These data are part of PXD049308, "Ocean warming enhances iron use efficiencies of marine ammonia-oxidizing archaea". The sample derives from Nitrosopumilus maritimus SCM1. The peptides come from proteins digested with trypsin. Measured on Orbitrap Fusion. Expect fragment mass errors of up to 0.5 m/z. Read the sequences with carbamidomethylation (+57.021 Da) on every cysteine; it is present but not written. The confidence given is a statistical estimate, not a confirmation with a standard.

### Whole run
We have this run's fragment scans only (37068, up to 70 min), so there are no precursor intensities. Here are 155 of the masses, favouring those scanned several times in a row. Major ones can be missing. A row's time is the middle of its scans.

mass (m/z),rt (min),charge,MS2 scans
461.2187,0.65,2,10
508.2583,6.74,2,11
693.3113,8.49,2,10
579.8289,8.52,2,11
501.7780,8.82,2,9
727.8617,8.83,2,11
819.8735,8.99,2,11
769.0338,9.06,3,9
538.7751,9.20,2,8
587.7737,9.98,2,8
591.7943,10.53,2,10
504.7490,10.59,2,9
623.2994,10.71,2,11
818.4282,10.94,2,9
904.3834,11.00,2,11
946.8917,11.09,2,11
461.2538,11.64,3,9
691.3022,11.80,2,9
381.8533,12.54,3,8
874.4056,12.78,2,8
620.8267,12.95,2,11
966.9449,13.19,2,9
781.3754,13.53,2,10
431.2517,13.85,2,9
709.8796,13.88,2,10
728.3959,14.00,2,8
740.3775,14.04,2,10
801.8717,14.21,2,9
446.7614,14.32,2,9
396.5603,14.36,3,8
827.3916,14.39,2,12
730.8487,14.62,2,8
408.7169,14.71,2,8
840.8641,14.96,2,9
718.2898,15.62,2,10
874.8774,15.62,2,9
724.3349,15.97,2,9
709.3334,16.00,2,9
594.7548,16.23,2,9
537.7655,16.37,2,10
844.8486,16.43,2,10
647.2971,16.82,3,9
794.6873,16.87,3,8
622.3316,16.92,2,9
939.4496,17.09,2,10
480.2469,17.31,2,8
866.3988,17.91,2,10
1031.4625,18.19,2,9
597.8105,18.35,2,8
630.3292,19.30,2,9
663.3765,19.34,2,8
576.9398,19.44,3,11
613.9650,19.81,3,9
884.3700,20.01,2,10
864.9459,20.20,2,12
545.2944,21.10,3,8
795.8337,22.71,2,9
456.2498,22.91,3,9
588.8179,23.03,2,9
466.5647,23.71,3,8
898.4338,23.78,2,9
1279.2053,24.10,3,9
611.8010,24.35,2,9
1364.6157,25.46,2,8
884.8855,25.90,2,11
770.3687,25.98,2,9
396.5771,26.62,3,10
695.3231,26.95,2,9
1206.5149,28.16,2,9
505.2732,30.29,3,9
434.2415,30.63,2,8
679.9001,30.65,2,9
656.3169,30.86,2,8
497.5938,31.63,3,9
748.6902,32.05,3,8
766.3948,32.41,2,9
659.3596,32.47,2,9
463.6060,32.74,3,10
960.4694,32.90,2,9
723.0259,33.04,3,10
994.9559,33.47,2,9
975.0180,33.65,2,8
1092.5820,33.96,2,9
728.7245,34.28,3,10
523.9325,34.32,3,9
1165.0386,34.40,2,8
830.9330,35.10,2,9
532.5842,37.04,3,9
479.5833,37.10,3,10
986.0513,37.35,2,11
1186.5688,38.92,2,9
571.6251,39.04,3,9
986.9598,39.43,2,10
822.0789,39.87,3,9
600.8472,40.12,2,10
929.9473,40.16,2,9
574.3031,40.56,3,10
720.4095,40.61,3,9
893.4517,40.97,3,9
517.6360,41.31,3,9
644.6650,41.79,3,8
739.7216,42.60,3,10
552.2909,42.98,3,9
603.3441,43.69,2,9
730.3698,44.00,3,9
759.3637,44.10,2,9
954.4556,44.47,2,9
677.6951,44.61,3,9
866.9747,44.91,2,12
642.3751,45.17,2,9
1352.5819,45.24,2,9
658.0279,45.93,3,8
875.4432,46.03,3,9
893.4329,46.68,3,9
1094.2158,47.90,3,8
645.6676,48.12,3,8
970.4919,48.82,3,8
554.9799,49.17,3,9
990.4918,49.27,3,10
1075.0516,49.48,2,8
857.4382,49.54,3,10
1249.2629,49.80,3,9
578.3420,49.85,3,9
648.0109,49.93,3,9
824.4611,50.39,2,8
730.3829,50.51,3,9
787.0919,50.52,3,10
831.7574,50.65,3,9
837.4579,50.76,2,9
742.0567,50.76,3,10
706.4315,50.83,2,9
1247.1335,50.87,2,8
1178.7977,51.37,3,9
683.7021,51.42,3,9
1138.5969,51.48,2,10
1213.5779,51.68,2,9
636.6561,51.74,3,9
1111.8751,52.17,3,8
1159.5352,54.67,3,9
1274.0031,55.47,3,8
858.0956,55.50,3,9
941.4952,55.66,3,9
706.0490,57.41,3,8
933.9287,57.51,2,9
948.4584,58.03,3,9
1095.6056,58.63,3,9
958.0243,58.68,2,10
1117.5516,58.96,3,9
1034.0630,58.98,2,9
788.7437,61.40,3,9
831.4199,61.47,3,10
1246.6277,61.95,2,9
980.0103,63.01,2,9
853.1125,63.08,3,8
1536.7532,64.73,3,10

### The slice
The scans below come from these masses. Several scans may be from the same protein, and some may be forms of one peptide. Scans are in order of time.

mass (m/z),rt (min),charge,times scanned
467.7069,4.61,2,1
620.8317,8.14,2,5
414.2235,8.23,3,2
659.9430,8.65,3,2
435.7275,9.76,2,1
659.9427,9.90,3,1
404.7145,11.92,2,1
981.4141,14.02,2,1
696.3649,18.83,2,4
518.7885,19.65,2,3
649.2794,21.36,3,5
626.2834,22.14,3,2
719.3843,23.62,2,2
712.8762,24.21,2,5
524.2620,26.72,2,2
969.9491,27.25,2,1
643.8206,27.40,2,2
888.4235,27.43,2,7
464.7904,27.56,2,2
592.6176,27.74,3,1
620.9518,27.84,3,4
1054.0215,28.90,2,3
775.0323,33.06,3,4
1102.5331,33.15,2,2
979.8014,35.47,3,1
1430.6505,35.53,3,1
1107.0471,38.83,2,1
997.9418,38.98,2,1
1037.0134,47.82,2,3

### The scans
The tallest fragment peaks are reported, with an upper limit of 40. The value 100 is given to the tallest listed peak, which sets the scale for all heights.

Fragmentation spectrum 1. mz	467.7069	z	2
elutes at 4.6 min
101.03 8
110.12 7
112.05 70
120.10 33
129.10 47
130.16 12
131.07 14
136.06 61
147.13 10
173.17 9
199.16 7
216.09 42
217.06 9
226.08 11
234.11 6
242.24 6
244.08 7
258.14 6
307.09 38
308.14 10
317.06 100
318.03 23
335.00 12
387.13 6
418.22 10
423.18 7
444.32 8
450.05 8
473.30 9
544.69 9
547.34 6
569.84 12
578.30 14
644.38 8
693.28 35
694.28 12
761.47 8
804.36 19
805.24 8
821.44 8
Best hit: LQDCNER
Certainty: 0.90
Close rivals: -
From: Secreted periplasmic Zn-dependent protease (Nmar_1638, A9A1L9)
Marked peaks:
b2	242.24
y3	418.22
y4	578.30
y5	693.28
y5 13C	694.28
y6-17	804.36
y6-17 13C	805.24
y6	821.44

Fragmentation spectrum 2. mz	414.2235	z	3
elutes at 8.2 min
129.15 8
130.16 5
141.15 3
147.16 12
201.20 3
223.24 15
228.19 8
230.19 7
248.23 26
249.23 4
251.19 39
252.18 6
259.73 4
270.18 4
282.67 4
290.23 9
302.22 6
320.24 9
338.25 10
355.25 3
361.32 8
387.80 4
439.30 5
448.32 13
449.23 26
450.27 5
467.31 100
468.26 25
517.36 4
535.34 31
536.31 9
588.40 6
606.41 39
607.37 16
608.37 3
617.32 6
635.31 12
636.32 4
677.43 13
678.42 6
Best hit: HLSEPAASSLTK
Certainty: 0.99
Close rivals: -
From: Secreted periplasmic Zn-dependent protease (Nmar_1638, A9A1L9)
Marked peaks:
y1-18	129.15
y1	147.16
a2	223.24
y2-18	230.19
y2	248.23
b2	251.19
b5^2	282.67
b3-18	320.24
b3	338.25
y3	361.32
y8^2	387.80
a4	439.30
y4	448.32
b4-18	449.23
b4-18 13C	450.27
b4	467.31
b4 13C	468.26
y5-18	517.36
y5	535.34
y5 13C	536.31
y6-18	588.40
y6	606.41
y6 13C	607.37
b6-18	617.32
b6	635.31
b6 13C	636.32
y7	677.43
y7 13C	678.42

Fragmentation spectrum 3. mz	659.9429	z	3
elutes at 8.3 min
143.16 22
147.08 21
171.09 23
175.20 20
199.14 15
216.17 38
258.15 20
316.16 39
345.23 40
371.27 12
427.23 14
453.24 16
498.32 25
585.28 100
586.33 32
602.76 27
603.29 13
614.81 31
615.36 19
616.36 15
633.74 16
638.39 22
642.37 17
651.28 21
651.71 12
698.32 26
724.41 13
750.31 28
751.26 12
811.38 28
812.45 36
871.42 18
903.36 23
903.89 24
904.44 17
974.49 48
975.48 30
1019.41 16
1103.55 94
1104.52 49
Best hit: TPGM[Oxidation]TMDPDGM[Oxidation]NISAHDR
Certainty: 0.50
Close rivals: TPGMTM[Oxidation]DPDGM[Oxidation]NISAHDR, probability 0.45
Localization is not certain.
From: Secreted periplasmic Zn-dependent protease (Nmar_1638, A9A1L9)
Marked peaks, assuming the first:
a2	171.09
y1	175.20
b2	199.14
y3	427.23
y4	498.32
y5	585.28
y5 13C	586.33
y11^2	614.81
y6	698.32
b7	750.31
b7 13C	751.26
y7	812.45
b10	1019.41

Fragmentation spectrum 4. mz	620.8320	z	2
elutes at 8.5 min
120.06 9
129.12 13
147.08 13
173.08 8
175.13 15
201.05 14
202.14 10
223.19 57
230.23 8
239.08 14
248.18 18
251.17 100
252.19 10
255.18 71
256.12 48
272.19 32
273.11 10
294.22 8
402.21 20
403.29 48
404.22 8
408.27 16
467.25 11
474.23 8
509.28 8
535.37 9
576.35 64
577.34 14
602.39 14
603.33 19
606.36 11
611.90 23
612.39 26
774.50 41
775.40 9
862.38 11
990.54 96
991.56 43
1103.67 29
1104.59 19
Same neutral mass as scan 2, at another charge and at about the same time. Recurring here: that scan's b2, b4, y1, y2, y5 and y6.
Best hit: HLSEPAASSLTK
Certainty: 0.99
Close rivals: -
From: Secreted periplasmic Zn-dependent protease (Nmar_1638, A9A1L9)
Marked peaks:
y1-18	129.12
y1	147.08
a2	223.19
y2-18	230.23
y2	248.18
b2	251.17
b4	467.25
y5	535.37
y6	606.36
p-18^2	611.90
y8	774.50
b9-18	862.38
y10	990.54
y10 13C	991.56
y11	1103.67
y11 13C	1104.59

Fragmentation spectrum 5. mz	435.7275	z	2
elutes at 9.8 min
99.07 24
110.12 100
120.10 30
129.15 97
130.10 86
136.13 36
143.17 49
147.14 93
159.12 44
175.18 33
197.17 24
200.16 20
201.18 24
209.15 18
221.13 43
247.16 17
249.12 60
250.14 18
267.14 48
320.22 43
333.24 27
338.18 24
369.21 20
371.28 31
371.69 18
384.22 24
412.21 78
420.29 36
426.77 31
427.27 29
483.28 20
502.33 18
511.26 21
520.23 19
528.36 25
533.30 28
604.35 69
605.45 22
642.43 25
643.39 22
Best hit: EHALSWK
Certainty: 0.99
Close rivals: -
From: Phosphoribosylamine--glycine ligase (purD, A9A4N7)
Marked peaks:
imm(H)	110.12
y1-18	129.15
y1	147.14
imm(W)	159.12
b2-18	249.12
b2	267.14
b3-18	320.22
y2	333.24
b3	338.18
y6^2	371.28
y3	420.29
p-18^2	426.77
b5-18	520.23
y4	533.30
y5	604.35
y5 13C	605.45

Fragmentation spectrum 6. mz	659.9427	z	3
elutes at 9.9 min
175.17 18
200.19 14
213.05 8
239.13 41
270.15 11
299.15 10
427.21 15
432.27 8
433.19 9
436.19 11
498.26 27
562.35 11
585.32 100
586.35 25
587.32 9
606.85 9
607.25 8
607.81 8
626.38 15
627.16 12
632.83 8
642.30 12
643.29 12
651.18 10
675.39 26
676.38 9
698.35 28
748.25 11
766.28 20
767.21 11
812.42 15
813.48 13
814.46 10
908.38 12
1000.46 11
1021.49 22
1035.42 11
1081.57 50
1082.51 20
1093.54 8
Best hit: TPGM[Oxidation]TM[Oxidation]DPDGMNISAHDR
Certainty: 0.95
Close rivals: -
From: Secreted periplasmic Zn-dependent protease (Nmar_1638, A9A1L9)
Marked peaks:
y1	175.17
b3-17	239.13
y3	427.21
y4	498.26
y5	585.32
y5 13C	586.35
y11^2	606.85
y17^3	626.38
b6	651.18
y6	698.35
b7-18	748.25
b7	766.28
b7 13C	767.21
y7	812.42
y9	1000.46
b10	1035.42

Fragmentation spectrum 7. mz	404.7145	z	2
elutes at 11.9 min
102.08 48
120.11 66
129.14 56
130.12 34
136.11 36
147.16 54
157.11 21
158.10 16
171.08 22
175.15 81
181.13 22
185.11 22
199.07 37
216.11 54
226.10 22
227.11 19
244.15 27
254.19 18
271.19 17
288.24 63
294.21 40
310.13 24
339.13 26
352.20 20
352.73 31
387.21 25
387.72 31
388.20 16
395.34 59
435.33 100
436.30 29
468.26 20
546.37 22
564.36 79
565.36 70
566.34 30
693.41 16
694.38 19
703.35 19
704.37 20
Best hit: NEGITFK
Certainty: 0.99
Close rivals: -
From: Phosphoribosylamine--glycine ligase (purD, A9A4N7)
Marked peaks:
imm(F)	120.11
y1-18	129.14
y1	147.16
a2	216.11
b2-18	226.10
b2	244.15
y2	294.21
y3	395.34
y5	565.36
y5 13C	566.34
y6	694.38

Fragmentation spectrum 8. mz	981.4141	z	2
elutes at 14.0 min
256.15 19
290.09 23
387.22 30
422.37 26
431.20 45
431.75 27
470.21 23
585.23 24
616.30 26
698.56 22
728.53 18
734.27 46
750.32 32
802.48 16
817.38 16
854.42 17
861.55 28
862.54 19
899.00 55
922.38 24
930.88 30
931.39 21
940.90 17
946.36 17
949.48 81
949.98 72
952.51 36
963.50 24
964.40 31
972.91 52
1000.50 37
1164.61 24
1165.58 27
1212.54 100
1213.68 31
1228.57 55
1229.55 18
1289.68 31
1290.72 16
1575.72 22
Against scan 6, this peptide measures about 15.99 Da lighter. Recurring here: scan 6's y5, y6 and y9. Moved by the same mass: that scan's b7 to 750.32.
Best hit: TPGMTM[Oxidation]DPDGMNISAHDR
Certainty: 0.85
Close rivals: -
From: Secreted periplasmic Zn-dependent protease (Nmar_1638, A9A1L9)
Marked peaks:
b3	256.15
y2	290.09
b4	387.22
b5-18	470.21
y5	585.23
y6	698.56
b7	750.32
y17^2	930.88
y9	1000.50
y11	1212.54
y11 13C	1213.68
y14	1575.72

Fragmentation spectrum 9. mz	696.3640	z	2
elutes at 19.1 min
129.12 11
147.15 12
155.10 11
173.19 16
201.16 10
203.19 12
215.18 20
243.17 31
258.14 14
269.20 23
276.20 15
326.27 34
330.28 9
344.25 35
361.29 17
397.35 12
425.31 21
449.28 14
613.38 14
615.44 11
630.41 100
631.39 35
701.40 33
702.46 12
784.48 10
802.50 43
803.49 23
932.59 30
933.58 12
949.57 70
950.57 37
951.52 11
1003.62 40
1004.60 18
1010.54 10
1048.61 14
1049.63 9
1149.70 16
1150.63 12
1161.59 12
Best hit: IETVFTAPGNGGTK
Certainty: 0.99
Close rivals: -
From: Phosphoribosylamine--glycine ligase (purD, A9A4N7)
Marked peaks:
y1-18	129.12
y1	147.15
a2	215.18
b2	243.17
b3-18	326.27
b3	344.25
b4-18	425.31
y7-17	613.38
y7	630.41
y7 13C	631.39
y8	701.40
y8 13C	702.46
y9-18	784.48
y9	802.50
y9 13C	803.49
y10-17	932.59
y10-17 13C	933.58
y10	949.57
y10 13C	950.57
y11	1048.61
y11 13C	1049.63
y12	1149.70
y12 13C	1150.63

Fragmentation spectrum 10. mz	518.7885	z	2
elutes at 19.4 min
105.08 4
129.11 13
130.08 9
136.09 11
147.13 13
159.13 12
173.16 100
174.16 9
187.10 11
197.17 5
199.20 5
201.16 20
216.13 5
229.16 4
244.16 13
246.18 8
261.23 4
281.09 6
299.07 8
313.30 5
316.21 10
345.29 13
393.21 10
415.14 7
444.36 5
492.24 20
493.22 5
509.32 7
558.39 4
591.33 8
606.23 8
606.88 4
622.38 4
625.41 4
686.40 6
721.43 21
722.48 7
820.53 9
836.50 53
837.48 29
Best hit: SLDYNVVVK
Certainty: 0.99
Close rivals: -
From: Phosphoribosylamine--glycine ligase (purD, A9A4N7)
Marked peaks:
y1-18	129.11
imm(Y)	136.09
y1	147.13
a2	173.16
b2	201.16
y2-17	229.16
y2	246.18
b3	316.21
y3	345.29
y4	444.36
y5	558.39
y6	721.43
y6 13C	722.48
y7	836.50
y7 13C	837.48

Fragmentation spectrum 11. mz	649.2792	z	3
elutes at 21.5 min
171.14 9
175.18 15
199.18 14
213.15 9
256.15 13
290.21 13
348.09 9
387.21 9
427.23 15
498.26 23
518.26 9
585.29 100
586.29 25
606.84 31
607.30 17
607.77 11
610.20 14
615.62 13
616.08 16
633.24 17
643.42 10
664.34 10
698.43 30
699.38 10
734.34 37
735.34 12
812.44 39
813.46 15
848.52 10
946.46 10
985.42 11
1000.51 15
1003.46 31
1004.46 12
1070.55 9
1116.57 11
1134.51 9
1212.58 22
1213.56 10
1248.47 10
Against scan 8, the neutral mass is about 16.00 Da lighter. Recurring here: that scan's b3, b4, y2, y5, y6, y9 and y11. Moved by the same mass: scan 8's b7 to 734.34.
Best hit: TPGMTMDPDGMNISAHDR
Certainty: 0.99
Close rivals: -
From: Secreted periplasmic Zn-dependent protease (Nmar_1638, A9A1L9)
Marked peaks:
a2	171.14
y1	175.18
b2	199.18
b3	256.15
y2	290.21
b4	387.21
y3	427.23
y4	498.26
y5	585.29
y5 13C	586.29
y11^2	606.84
p-18^3	643.42
y12^2	664.34
y6	698.43
y6 13C	699.38
b7	734.34
b7 13C	735.34
y7	812.44
y7 13C	813.46
b9	946.46
b10-18	985.42
y9	1000.51
b10	1003.46
b10 13C	1004.46
b11	1134.51
y11	1212.58
y11 13C	1213.56
b12	1248.47

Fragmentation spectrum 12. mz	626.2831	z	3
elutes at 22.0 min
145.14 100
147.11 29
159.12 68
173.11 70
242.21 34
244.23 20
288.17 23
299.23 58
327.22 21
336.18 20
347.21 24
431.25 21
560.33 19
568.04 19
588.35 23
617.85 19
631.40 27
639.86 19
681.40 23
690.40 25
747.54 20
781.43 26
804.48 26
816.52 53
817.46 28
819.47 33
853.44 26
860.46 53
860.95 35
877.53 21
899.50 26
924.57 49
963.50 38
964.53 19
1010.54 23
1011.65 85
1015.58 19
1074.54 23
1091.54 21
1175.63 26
Best hit: TAYYTWQM[Oxidation]GQAEFHK
Certainty: 0.99
Close rivals: -
From: Secreted periplasmic Zn-dependent protease (Nmar_1638, A9A1L9)
Marked peaks:
a2	145.14
y1	147.11
imm(W)	159.12
b2	173.11
b3	336.18
y3	431.25
y4	560.33
y5	631.40
y7	816.52
y7 13C	817.46
y8	963.50
y8 13C	964.53
y9-17	1074.54
y9	1091.54

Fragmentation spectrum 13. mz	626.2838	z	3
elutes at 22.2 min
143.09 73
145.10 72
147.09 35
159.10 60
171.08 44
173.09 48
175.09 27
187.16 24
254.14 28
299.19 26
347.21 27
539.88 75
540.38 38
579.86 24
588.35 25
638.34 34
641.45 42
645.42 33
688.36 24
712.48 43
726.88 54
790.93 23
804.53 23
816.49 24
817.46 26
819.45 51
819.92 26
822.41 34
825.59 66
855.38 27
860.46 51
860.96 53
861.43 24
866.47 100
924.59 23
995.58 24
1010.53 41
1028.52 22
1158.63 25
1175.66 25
The same precursor as scan 12 and at about the same time. Recurring here: that scan's b2, y1 and y7.
Best hit: TAYYTWQM[Oxidation]GQAEFHK
Certainty: 0.90
Close rivals: -
From: Secreted periplasmic Zn-dependent protease (Nmar_1638, A9A1L9)
Marked peaks:
a2	145.10
y1	147.09
imm(W)	159.10
b2	173.09
y7	816.49

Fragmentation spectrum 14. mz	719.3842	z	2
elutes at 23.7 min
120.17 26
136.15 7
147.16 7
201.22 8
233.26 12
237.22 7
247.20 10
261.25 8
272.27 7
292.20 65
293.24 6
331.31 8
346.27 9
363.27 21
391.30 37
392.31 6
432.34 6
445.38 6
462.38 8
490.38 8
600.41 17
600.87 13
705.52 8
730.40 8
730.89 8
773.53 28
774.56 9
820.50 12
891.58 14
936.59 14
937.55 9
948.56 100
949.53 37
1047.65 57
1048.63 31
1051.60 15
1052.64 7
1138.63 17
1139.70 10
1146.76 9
Best hit: SGFVVGADTATTAIK
Certainty: 0.99
Close rivals: -
From: Methyltransferase type 11 (Nmar_1722, A9A2U1)
Marked peaks:
imm(F)	120.17
y1	147.16
b3	292.20
y3	331.31
a4	363.27
b4	391.30
b4 13C	392.31
y4	432.34
a5	462.38
b5	490.38
b7-18	600.41
y7	705.52
y8	820.50
y9	891.58
y10	948.56
y10 13C	949.53
y11	1047.65
y11 13C	1048.63
y12	1146.76

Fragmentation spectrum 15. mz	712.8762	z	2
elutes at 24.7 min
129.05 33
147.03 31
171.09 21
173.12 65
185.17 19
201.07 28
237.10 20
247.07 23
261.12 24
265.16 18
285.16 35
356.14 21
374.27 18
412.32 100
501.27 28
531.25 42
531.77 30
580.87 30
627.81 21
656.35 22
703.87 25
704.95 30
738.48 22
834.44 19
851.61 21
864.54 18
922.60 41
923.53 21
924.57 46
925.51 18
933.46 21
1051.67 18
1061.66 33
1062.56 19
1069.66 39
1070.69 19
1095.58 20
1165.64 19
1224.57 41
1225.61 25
Best hit: YTVHDTFLTTVK
Certainty: 0.90
Close rivals: -
From: Secreted periplasmic Zn-dependent protease (Nmar_1638, A9A1L9)
Marked peaks:
y1-18	129.05
y1	147.03
a2	237.10
b2-18	247.07
b2	265.16
b4	501.27
y9^2	531.25
y10^2	580.87
p-18^2	703.87
b7	864.54
y8	924.57
y8 13C	925.51
y9	1061.66
y9 13C	1062.56

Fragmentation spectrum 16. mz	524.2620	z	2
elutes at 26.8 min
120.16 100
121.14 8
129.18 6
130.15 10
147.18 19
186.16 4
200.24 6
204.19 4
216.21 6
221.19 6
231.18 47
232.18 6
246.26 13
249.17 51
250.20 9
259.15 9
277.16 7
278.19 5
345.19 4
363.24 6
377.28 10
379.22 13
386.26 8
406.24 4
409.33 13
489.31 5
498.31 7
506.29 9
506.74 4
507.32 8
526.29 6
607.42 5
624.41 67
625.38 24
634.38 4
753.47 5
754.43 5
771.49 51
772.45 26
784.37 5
Best hit: EFFTNYVK
Certainty: 0.99
Close rivals: -
From: Secreted periplasmic Zn-dependent protease (Nmar_1638, A9A1L9)
Marked peaks:
imm(F)	120.16
y1-18	129.18
y1-17	130.15
y1	147.18
y2	246.26
a2	249.17
b2-18	259.15
b2	277.16
y6-18^2	377.28
y6^2	386.26
b3-18	406.24
y3	409.33
y4-17	506.29
y5-17	607.42
y5	624.41
y5 13C	625.38
y6-18	753.47
y6	771.49
y6 13C	772.45
b6-18	784.37

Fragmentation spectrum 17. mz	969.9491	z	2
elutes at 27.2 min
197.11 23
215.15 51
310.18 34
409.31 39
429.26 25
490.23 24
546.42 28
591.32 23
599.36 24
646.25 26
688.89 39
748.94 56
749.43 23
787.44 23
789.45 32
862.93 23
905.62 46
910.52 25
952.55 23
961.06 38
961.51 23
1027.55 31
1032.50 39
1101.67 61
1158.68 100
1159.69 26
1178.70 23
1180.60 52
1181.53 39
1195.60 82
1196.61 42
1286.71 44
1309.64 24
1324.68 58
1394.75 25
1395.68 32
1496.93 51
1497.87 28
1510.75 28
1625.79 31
Best hit: LTVDWEYNEDQHVYK
Certainty: 0.99
Close rivals: -
From: Secreted periplasmic Zn-dependent protease (Nmar_1638, A9A1L9)
Marked peaks:
b2-18	197.11
b2	215.15
y2	310.18
y3	409.31
b4	429.26
y4	546.42
y6	789.45
y13^2	862.93
p-18^2	961.06
y8	1032.50
y9	1195.60
y9 13C	1196.61
y10	1324.68
y11	1510.75
y12	1625.79

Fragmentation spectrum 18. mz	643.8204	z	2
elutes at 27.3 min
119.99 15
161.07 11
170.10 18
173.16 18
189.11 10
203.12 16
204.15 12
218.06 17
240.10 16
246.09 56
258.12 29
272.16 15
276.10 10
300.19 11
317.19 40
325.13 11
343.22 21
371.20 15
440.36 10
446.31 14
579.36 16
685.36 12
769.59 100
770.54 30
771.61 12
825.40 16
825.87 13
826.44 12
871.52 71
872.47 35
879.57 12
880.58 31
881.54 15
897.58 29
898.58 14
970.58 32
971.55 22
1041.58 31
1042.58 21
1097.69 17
Best hit: NMAVWNEVAPR
Certainty: 0.99
Close rivals: -
From: Methyltransferase type 11 (Nmar_1722, A9A2U1)
Marked peaks:
a2	218.06
b2	246.09
y2	272.16
b3-17	300.19
b3	317.19
y3-18	325.13
y3	343.22
y6	685.36
y7	871.52
y7 13C	872.47
y8	970.58
y8 13C	971.55
y9	1041.58
y9 13C	1042.58

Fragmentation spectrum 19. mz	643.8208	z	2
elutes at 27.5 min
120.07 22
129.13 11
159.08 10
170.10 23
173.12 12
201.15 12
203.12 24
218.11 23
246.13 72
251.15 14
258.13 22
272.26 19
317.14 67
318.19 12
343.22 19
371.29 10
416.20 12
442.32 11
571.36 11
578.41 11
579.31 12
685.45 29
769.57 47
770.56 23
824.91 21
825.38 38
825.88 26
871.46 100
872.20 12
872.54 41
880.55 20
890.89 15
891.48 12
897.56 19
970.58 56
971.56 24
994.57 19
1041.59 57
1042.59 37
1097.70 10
Same precursor as scan 18 and at about the same time. Recurring here: that scan's b2, b3, y2, y3, y6, y7, y8 and y9.
Best hit: NMAVWNEVAPR
Certainty: 0.99
Close rivals: -
From: Methyltransferase type 11 (Nmar_1722, A9A2U1)
Marked peaks:
imm(W)	159.08
a2	218.11
b2	246.13
y2	272.26
b3	317.14
y3	343.22
b4	416.20
y4	442.32
y5	571.36
y6	685.45
y7	871.46
y8	970.58
y8 13C	971.56
y9	1041.59
y9 13C	1042.59

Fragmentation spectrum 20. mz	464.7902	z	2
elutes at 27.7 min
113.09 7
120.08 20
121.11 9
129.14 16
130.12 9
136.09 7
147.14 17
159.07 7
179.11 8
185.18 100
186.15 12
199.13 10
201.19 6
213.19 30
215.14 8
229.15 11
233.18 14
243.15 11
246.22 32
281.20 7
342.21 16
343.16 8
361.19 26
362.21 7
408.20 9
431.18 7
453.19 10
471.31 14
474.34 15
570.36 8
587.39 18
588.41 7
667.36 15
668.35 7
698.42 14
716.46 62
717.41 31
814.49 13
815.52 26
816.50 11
Best hit: LVELIDVK
Certainty: 0.99
Close rivals: -
From: Methyltransferase type 11 (Nmar_1722, A9A2U1)
Marked peaks:
y1-18	129.14
y1	147.14
a2	185.18
b2	213.19
y2-17	229.15
y2	246.22
b3	342.21
y3	361.19
y3 13C	362.21
y7^2	408.20
y4	474.34
y5-17	570.36
y5	587.39
y5 13C	588.41
y6-18	698.42
y6	716.46
y6 13C	717.41
y7	815.52
y7 13C	816.50

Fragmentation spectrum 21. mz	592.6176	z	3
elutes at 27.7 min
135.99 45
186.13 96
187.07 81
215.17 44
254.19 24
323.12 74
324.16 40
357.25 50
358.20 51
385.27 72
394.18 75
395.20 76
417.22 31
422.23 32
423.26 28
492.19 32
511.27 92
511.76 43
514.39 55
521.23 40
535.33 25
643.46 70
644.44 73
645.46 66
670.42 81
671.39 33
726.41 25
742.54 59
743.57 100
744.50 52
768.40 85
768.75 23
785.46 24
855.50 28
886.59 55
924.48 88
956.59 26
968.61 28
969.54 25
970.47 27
Best hit: NDQYWVDGQGVEPIR
Certainty: 0.99
Close rivals: -
From: Secreted periplasmic Zn-dependent protease (Nmar_1638, A9A1L9)
Marked peaks:
imm(Y)	135.99
b3	358.20
y3	385.27
y4	514.39
b4	521.23
y10^2	535.33
y6	670.42
y6 13C	671.39
y8	855.50
y9	970.47

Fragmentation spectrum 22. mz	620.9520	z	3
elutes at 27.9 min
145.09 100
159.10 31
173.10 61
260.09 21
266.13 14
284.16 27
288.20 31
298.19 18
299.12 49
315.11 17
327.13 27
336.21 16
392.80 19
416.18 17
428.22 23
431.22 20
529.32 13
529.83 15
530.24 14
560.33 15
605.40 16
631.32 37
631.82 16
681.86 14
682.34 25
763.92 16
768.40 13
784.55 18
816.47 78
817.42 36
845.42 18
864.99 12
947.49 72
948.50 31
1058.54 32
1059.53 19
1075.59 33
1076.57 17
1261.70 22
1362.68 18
Compared with scan 12, the neutral mass is about 15.99 Da lighter. Shared peaks include scan 12's b2, b3, y3, y4, y5 and y7. Moved by the same mass: that scan's y8 to 947.49, y9 to 1075.59.
Best hit: TAYYTWQMGQAEFHK
Certainty: 0.99
Close rivals: -
From: Secreted periplasmic Zn-dependent protease (Nmar_1638, A9A1L9)
Marked peaks:
a2	145.09
imm(W)	159.10
b2	173.10
y2-18	266.13
y2	284.16
b3	336.21
y3	431.22
y9-18^2	529.32
y4	560.33
y5	631.32
y11^2	681.86
b6-18	768.40
y7	816.47
y7 13C	817.42
y8	947.49
y8 13C	948.50
y9-17	1058.54
y9-17 13C	1059.53
y9	1075.59
y9 13C	1076.57
y10	1261.70
y11	1362.68

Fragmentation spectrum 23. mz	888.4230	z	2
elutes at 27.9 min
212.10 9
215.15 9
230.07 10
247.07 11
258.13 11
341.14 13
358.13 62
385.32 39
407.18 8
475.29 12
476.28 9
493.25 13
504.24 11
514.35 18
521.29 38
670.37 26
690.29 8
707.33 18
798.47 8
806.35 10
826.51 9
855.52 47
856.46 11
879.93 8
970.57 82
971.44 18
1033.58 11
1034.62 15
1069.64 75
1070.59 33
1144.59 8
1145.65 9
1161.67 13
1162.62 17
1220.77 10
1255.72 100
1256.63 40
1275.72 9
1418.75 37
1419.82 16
The same neutral mass as scan 21, at another charge and at about the same time. Shared peaks include that scan's b3, b4, y3, y4, y6, y8 and y9.
Best hit: NDQYWVDGQGVEPIR
Certainty: 0.99
Close rivals: -
From: Secreted periplasmic Zn-dependent protease (Nmar_1638, A9A1L9)
Marked peaks:
b2-18	212.10
b2	230.07
b3-17	341.14
b3	358.13
y3	385.32
a4	493.25
b4-17	504.24
y4	514.35
b4	521.29
y6	670.37
b5-17	690.29
b5	707.33
y7	798.47
b6	806.35
y8	855.52
y8 13C	856.46
y9	970.57
y9 13C	971.44
y10	1069.64
y10 13C	1070.59
y11	1255.72
y11 13C	1256.63
y12	1418.75
y12 13C	1419.82

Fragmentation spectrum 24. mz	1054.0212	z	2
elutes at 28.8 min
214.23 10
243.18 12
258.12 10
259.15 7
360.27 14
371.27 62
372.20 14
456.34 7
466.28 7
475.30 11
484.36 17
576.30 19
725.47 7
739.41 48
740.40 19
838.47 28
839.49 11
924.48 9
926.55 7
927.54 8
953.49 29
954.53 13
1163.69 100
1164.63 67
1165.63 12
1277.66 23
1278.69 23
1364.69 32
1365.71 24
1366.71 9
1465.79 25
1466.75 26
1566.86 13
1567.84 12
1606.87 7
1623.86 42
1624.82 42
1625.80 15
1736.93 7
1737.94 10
Best hit: IEQIGTTSNPIDVYTDANR
Certainty: 0.99
Close rivals: -
From: Secreted periplasmic Zn-dependent protease (Nmar_1638, A9A1L9)
Marked peaks:
b2	243.18
y3	360.27
b3	371.27
b3 13C	372.20
a4	456.34
b4-18	466.28
y4	475.30
b4	484.36
y5	576.30
b7-18	725.47
y6	739.41
y6 13C	740.40
y7	838.47
y7 13C	839.49
b9-18	926.55
b9-17	927.54
y8	953.49
y8 13C	954.53
y10	1163.69
y10 13C	1164.63
y11	1277.66
y11 13C	1278.69
y12	1364.69
y12 13C	1365.71
y13	1465.79
y13 13C	1466.75
y14	1566.86
y14 13C	1567.84
y15-17	1606.87
y15	1623.86
y15 13C	1624.82
y16	1736.93

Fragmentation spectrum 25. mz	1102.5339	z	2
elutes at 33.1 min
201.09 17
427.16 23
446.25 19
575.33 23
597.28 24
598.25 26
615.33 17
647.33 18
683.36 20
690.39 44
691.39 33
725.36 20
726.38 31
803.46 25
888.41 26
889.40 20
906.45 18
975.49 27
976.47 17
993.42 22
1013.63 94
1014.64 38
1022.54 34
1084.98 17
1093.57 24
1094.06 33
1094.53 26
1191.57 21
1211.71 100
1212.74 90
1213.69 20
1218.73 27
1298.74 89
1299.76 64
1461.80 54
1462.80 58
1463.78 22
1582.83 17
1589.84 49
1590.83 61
Best hit: GPNTGGMGAYSPTPIIDEDLAK
Certainty: 0.90
Close rivals: -
From: Phosphoribosylamine--glycine ligase (purD, A9A4N7)
Marked peaks:
y2-17	201.09
b5	427.16
y4	446.25
y5	575.33
b7-18	597.28
b7-17	598.25
b7	615.33
y6	690.39
b9-18	725.36
b9-17	726.38
y7	803.46
b10-18	888.41
b10	906.45
b11-18	975.49
b11	993.42
y9	1013.63
y9 13C	1014.64
p-18^2	1093.57
b13	1191.57
y11	1211.71
y11 13C	1212.74
y12	1298.74
y12 13C	1299.76
y13	1461.80
y13 13C	1462.80
y15	1589.84

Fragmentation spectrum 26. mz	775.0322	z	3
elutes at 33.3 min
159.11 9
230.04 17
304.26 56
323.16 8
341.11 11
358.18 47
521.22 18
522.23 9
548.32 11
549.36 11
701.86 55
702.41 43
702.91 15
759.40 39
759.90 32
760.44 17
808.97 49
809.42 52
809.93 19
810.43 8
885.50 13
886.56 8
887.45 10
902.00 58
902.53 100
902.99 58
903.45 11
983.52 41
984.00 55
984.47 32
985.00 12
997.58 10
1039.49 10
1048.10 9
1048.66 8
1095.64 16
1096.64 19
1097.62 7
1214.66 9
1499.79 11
Against scan 23, this peptide measures about 547.24 Da heavier. The peaks in common include scan 23's b2, b3 and b4.
Best hit: NDQYWVDGQGVEPIRFDER
Certainty: 0.90
Close rivals: -
From: Secreted periplasmic Zn-dependent protease (Nmar_1638, A9A1L9)
Marked peaks:
imm(W)	159.11
b2	230.04
y2	304.26
b3-17	341.11
b3	358.18
b4	521.22
y4-18	548.32
y12^2	701.86
y13^2	759.40
y14^2	808.97
y15^2	902.00
y16^2	983.52
y13-18	1499.79

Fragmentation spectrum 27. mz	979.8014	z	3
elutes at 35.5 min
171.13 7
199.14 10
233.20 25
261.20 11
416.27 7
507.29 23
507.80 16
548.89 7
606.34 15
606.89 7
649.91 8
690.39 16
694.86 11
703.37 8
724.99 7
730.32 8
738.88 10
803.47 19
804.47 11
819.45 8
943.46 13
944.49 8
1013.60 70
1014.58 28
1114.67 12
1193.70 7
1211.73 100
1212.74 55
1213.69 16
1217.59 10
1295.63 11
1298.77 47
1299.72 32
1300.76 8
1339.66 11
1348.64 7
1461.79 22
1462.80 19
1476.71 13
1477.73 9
Relative to scan 25, the neutral mass is about 733.33 Da heavier. Shared peaks include scan 25's y6, y7, y9, y11, y12 and y13. Moved by the same mass: scan 25's b7 to 1348.64 (b13 here).
Best hit: IFDDDKGPNTGGMGAYSPTPIIDEDLAK
Certainty: 0.90
Close rivals: -
From: Phosphoribosylamine--glycine ligase (purD, A9A4N7)
Marked peaks:
a2	233.20
b2	261.20
y9^2	507.29
y10-18^2	548.89
b5	606.34
y12^2	649.91
y6	690.39
b14^2	703.37
b15-18^2 or b15-17^2	730.32
b15^2	738.88
y7	803.47
y7 13C	804.47
y9	1013.60
y9 13C	1014.58
y10	1114.67
y11-18	1193.70
y11	1211.73
y11 13C	1212.74
b12	1217.59
y12	1298.77
y12 13C	1299.72
b13	1348.64
y13	1461.79
y13 13C	1462.80
b15	1476.71
b15 13C	1477.73

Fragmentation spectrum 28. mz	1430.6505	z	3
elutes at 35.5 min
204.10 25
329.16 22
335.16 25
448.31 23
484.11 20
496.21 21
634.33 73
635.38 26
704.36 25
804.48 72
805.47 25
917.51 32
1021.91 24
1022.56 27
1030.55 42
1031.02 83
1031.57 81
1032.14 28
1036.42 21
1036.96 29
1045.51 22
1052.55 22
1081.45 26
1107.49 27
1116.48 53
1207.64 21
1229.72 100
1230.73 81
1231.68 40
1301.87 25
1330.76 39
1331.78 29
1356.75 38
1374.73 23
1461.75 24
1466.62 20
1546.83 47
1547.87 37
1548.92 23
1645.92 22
Best hit: EEGGEMVEERPEDNTEQEAAPESTVSETPSQIGIGELMGK
Certainty: 0.90
Close rivals: -
From: Uncharacterized protein (Nmar_0031, A9A522)
Marked peaks:
y2	204.10
y3	335.16
y4	448.31
b5-18	484.11
y6	634.33
y6 13C	635.38
a7	704.36
y8	804.48
y8 13C	805.47
y9	917.51
y20^2	1030.55
y12	1229.72
y12 13C	1230.73
y13	1330.76
y13 13C	1331.78
y15	1546.83
y15 13C	1547.87
y16	1645.92

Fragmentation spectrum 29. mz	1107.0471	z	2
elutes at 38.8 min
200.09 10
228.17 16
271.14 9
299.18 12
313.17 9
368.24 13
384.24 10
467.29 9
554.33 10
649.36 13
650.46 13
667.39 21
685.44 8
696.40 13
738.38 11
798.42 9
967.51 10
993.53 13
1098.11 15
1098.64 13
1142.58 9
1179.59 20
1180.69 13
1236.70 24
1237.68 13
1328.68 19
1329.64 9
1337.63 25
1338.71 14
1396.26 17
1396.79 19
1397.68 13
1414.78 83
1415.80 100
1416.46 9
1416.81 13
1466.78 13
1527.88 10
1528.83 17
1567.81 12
Best hit: VNGVEFTETGPDTGIFM[Oxidation]GVVK
Certainty: 0.90
Close rivals: -
From: Secreted periplasmic Zn-dependent protease (Nmar_1638, A9A1L9)
Marked peaks:
y2-18	228.17
b3	271.14
y4-18	384.24
y6	696.40
y9	967.51
p-18^2	1098.11
y11	1179.59
y11 13C	1180.69
y12	1236.70
y12 13C	1237.68
y13	1337.63
y13 13C	1338.71
y14	1466.78
y15	1567.81

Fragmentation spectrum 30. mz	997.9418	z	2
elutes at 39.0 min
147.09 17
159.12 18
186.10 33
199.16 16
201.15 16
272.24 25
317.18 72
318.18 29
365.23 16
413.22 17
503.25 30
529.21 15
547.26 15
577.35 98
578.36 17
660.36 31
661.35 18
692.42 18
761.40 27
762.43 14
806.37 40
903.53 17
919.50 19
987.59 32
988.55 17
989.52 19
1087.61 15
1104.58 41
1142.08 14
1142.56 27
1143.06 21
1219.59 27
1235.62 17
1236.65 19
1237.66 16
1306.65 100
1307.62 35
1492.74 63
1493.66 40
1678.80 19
Best hit: NAMWWSDGQINDPDFAK
Certainty: 0.99
Close rivals: -
From: Secreted periplasmic Zn-dependent protease (Nmar_1638, A9A1L9)
Marked peaks:
y1	147.09
imm(W)	159.12
b2	186.10
y2-17	201.15
b3	317.18
y3	365.23
b4	503.25
y5	577.35
y5 13C	578.36
y6	692.42
y7	806.37
y8	919.50
y10-17	1087.61
y10	1104.58
y11	1219.59
y12	1306.65
y12 13C	1307.62
y13	1492.74
y13 13C	1493.66
y14	1678.80

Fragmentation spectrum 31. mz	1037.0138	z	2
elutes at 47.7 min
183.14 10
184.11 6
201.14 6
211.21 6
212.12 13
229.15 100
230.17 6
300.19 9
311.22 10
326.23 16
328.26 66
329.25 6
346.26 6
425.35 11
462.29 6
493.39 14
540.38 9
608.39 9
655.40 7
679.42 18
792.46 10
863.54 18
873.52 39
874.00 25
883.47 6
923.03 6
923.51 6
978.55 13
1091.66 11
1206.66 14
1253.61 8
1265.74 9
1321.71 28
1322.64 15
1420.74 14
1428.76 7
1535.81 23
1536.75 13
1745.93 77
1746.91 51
Best hit: NNVPIDVDDLDALADFAQK
Certainty: 0.99
Close rivals: -
From: Phosphoribosylamine--glycine ligase (purD, A9A4N7)
Marked peaks:
a2	201.14
b2-18	211.21
b2-17	212.12
b2	229.15
a3	300.19
b3-17	311.22
b3	328.26
y3	346.26
b4	425.35
y4	493.39
y5	608.39
y6	679.42
y7	792.46
y8	863.54
y16^2	873.52
y17^2	923.03
y9	978.55
y10	1091.66
y11	1206.66
a12	1253.61
y12	1321.71
y12 13C	1322.64
y13	1420.74
y14	1535.81
y14 13C	1536.75
y16	1745.93
y16 13C	1746.91

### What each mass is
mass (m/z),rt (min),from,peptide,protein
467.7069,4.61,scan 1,LQDCNER,Secreted periplasmic Zn-dependent protease (A9A1L9)
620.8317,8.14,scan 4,HLSEPAASSLTK,Secreted periplasmic Zn-dependent protease (A9A1L9)
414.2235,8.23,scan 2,HLSEPAASSLTK,Secreted periplasmic Zn-dependent protease (A9A1L9)
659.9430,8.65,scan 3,TPGM[Oxidation]TMDPDGM[Oxidation]NISAHDR (site uncertain),Secreted periplasmic Zn-dependent protease (A9A1L9)
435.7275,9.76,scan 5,EHALSWK,purD
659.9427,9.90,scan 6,TPGM[Oxidation]TM[Oxidation]DPDGMNISAHDR,Secreted periplasmic Zn-dependent protease (A9A1L9)
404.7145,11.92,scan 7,NEGITFK,purD
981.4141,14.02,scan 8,TPGMTM[Oxidation]DPDGMNISAHDR,Secreted periplasmic Zn-dependent protease (A9A1L9)
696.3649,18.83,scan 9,IETVFTAPGNGGTK,purD
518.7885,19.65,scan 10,SLDYNVVVK,purD
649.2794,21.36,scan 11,TPGMTMDPDGMNISAHDR,Secreted periplasmic Zn-dependent protease (A9A1L9)
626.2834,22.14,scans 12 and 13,TAYYTWQM[Oxidation]GQAEFHK,Secreted periplasmic Zn-dependent protease (A9A1L9)
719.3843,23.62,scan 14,SGFVVGADTATTAIK,Methyltransferase type 11 (A9A2U1)
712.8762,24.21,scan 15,YTVHDTFLTTVK,Secreted periplasmic Zn-dependent protease (A9A1L9)
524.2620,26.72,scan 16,EFFTNYVK,Secreted periplasmic Zn-dependent protease (A9A1L9)
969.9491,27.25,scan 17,LTVDWEYNEDQHVYK,Secreted periplasmic Zn-dependent protease (A9A1L9)
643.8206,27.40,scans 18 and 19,NMAVWNEVAPR,Methyltransferase type 11 (A9A2U1)
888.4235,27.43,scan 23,NDQYWVDGQGVEPIR,Secreted periplasmic Zn-dependent protease (A9A1L9)
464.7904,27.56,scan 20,LVELIDVK,Methyltransferase type 11 (A9A2U1)
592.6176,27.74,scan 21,NDQYWVDGQGVEPIR,Secreted periplasmic Zn-dependent protease (A9A1L9)
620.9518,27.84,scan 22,TAYYTWQMGQAEFHK,Secreted periplasmic Zn-dependent protease (A9A1L9)
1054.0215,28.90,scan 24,IEQIGTTSNPIDVYTDANR,Secreted periplasmic Zn-dependent protease (A9A1L9)
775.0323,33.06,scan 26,NDQYWVDGQGVEPIRFDER,Secreted periplasmic Zn-dependent protease (A9A1L9)
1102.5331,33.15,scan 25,GPNTGGMGAYSPTPIIDEDLAK,purD
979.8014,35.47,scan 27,IFDDDKGPNTGGMGAYSPTPIIDEDLAK,purD
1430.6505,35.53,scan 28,EEGGEMVEERPEDNTEQEAAPESTVSETPSQIGIGELMGK,Uncharacterized protein (A9A522)
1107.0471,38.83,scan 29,VNGVEFTETGPDTGIFM[Oxidation]GVVK,Secreted periplasmic Zn-dependent protease (A9A1L9)
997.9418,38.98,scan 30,NAMWWSDGQINDPDFAK,Secreted periplasmic Zn-dependent protease (A9A1L9)
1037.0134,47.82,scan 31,NNVPIDVDDLDALADFAQK,purD

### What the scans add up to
- Scans 1, 2, 3, 4, 6, 8, 11, 12, 13, 15, 16, 17, 21, 22, 23, 24, 26, 29 and 30: 12 peptides of Secreted periplasmic Zn-dependent protease (Nmar_1638, A9A1L9). These scans cover residues 73-79, 105-144, 151-180, 193-222, 246-253, 286-297, 357-375 and 542-558 of its 623 residues.
- Scans 5, 7, 9, 10, 25, 27 and 31: 7 peptides of Phosphoribosylamine--glycine ligase (purD, A9A4N7). These scans cover residues 14-20, 27-59, 133-141, 214-241 and 257-263 of its 421 residues.
- Scans 14, 18, 19 and 20: 3 peptides of Methyltransferase type 11 (Nmar_1722, A9A2U1). These scans cover residues 12-22, 41-48 and 74-88 of its 280 residues.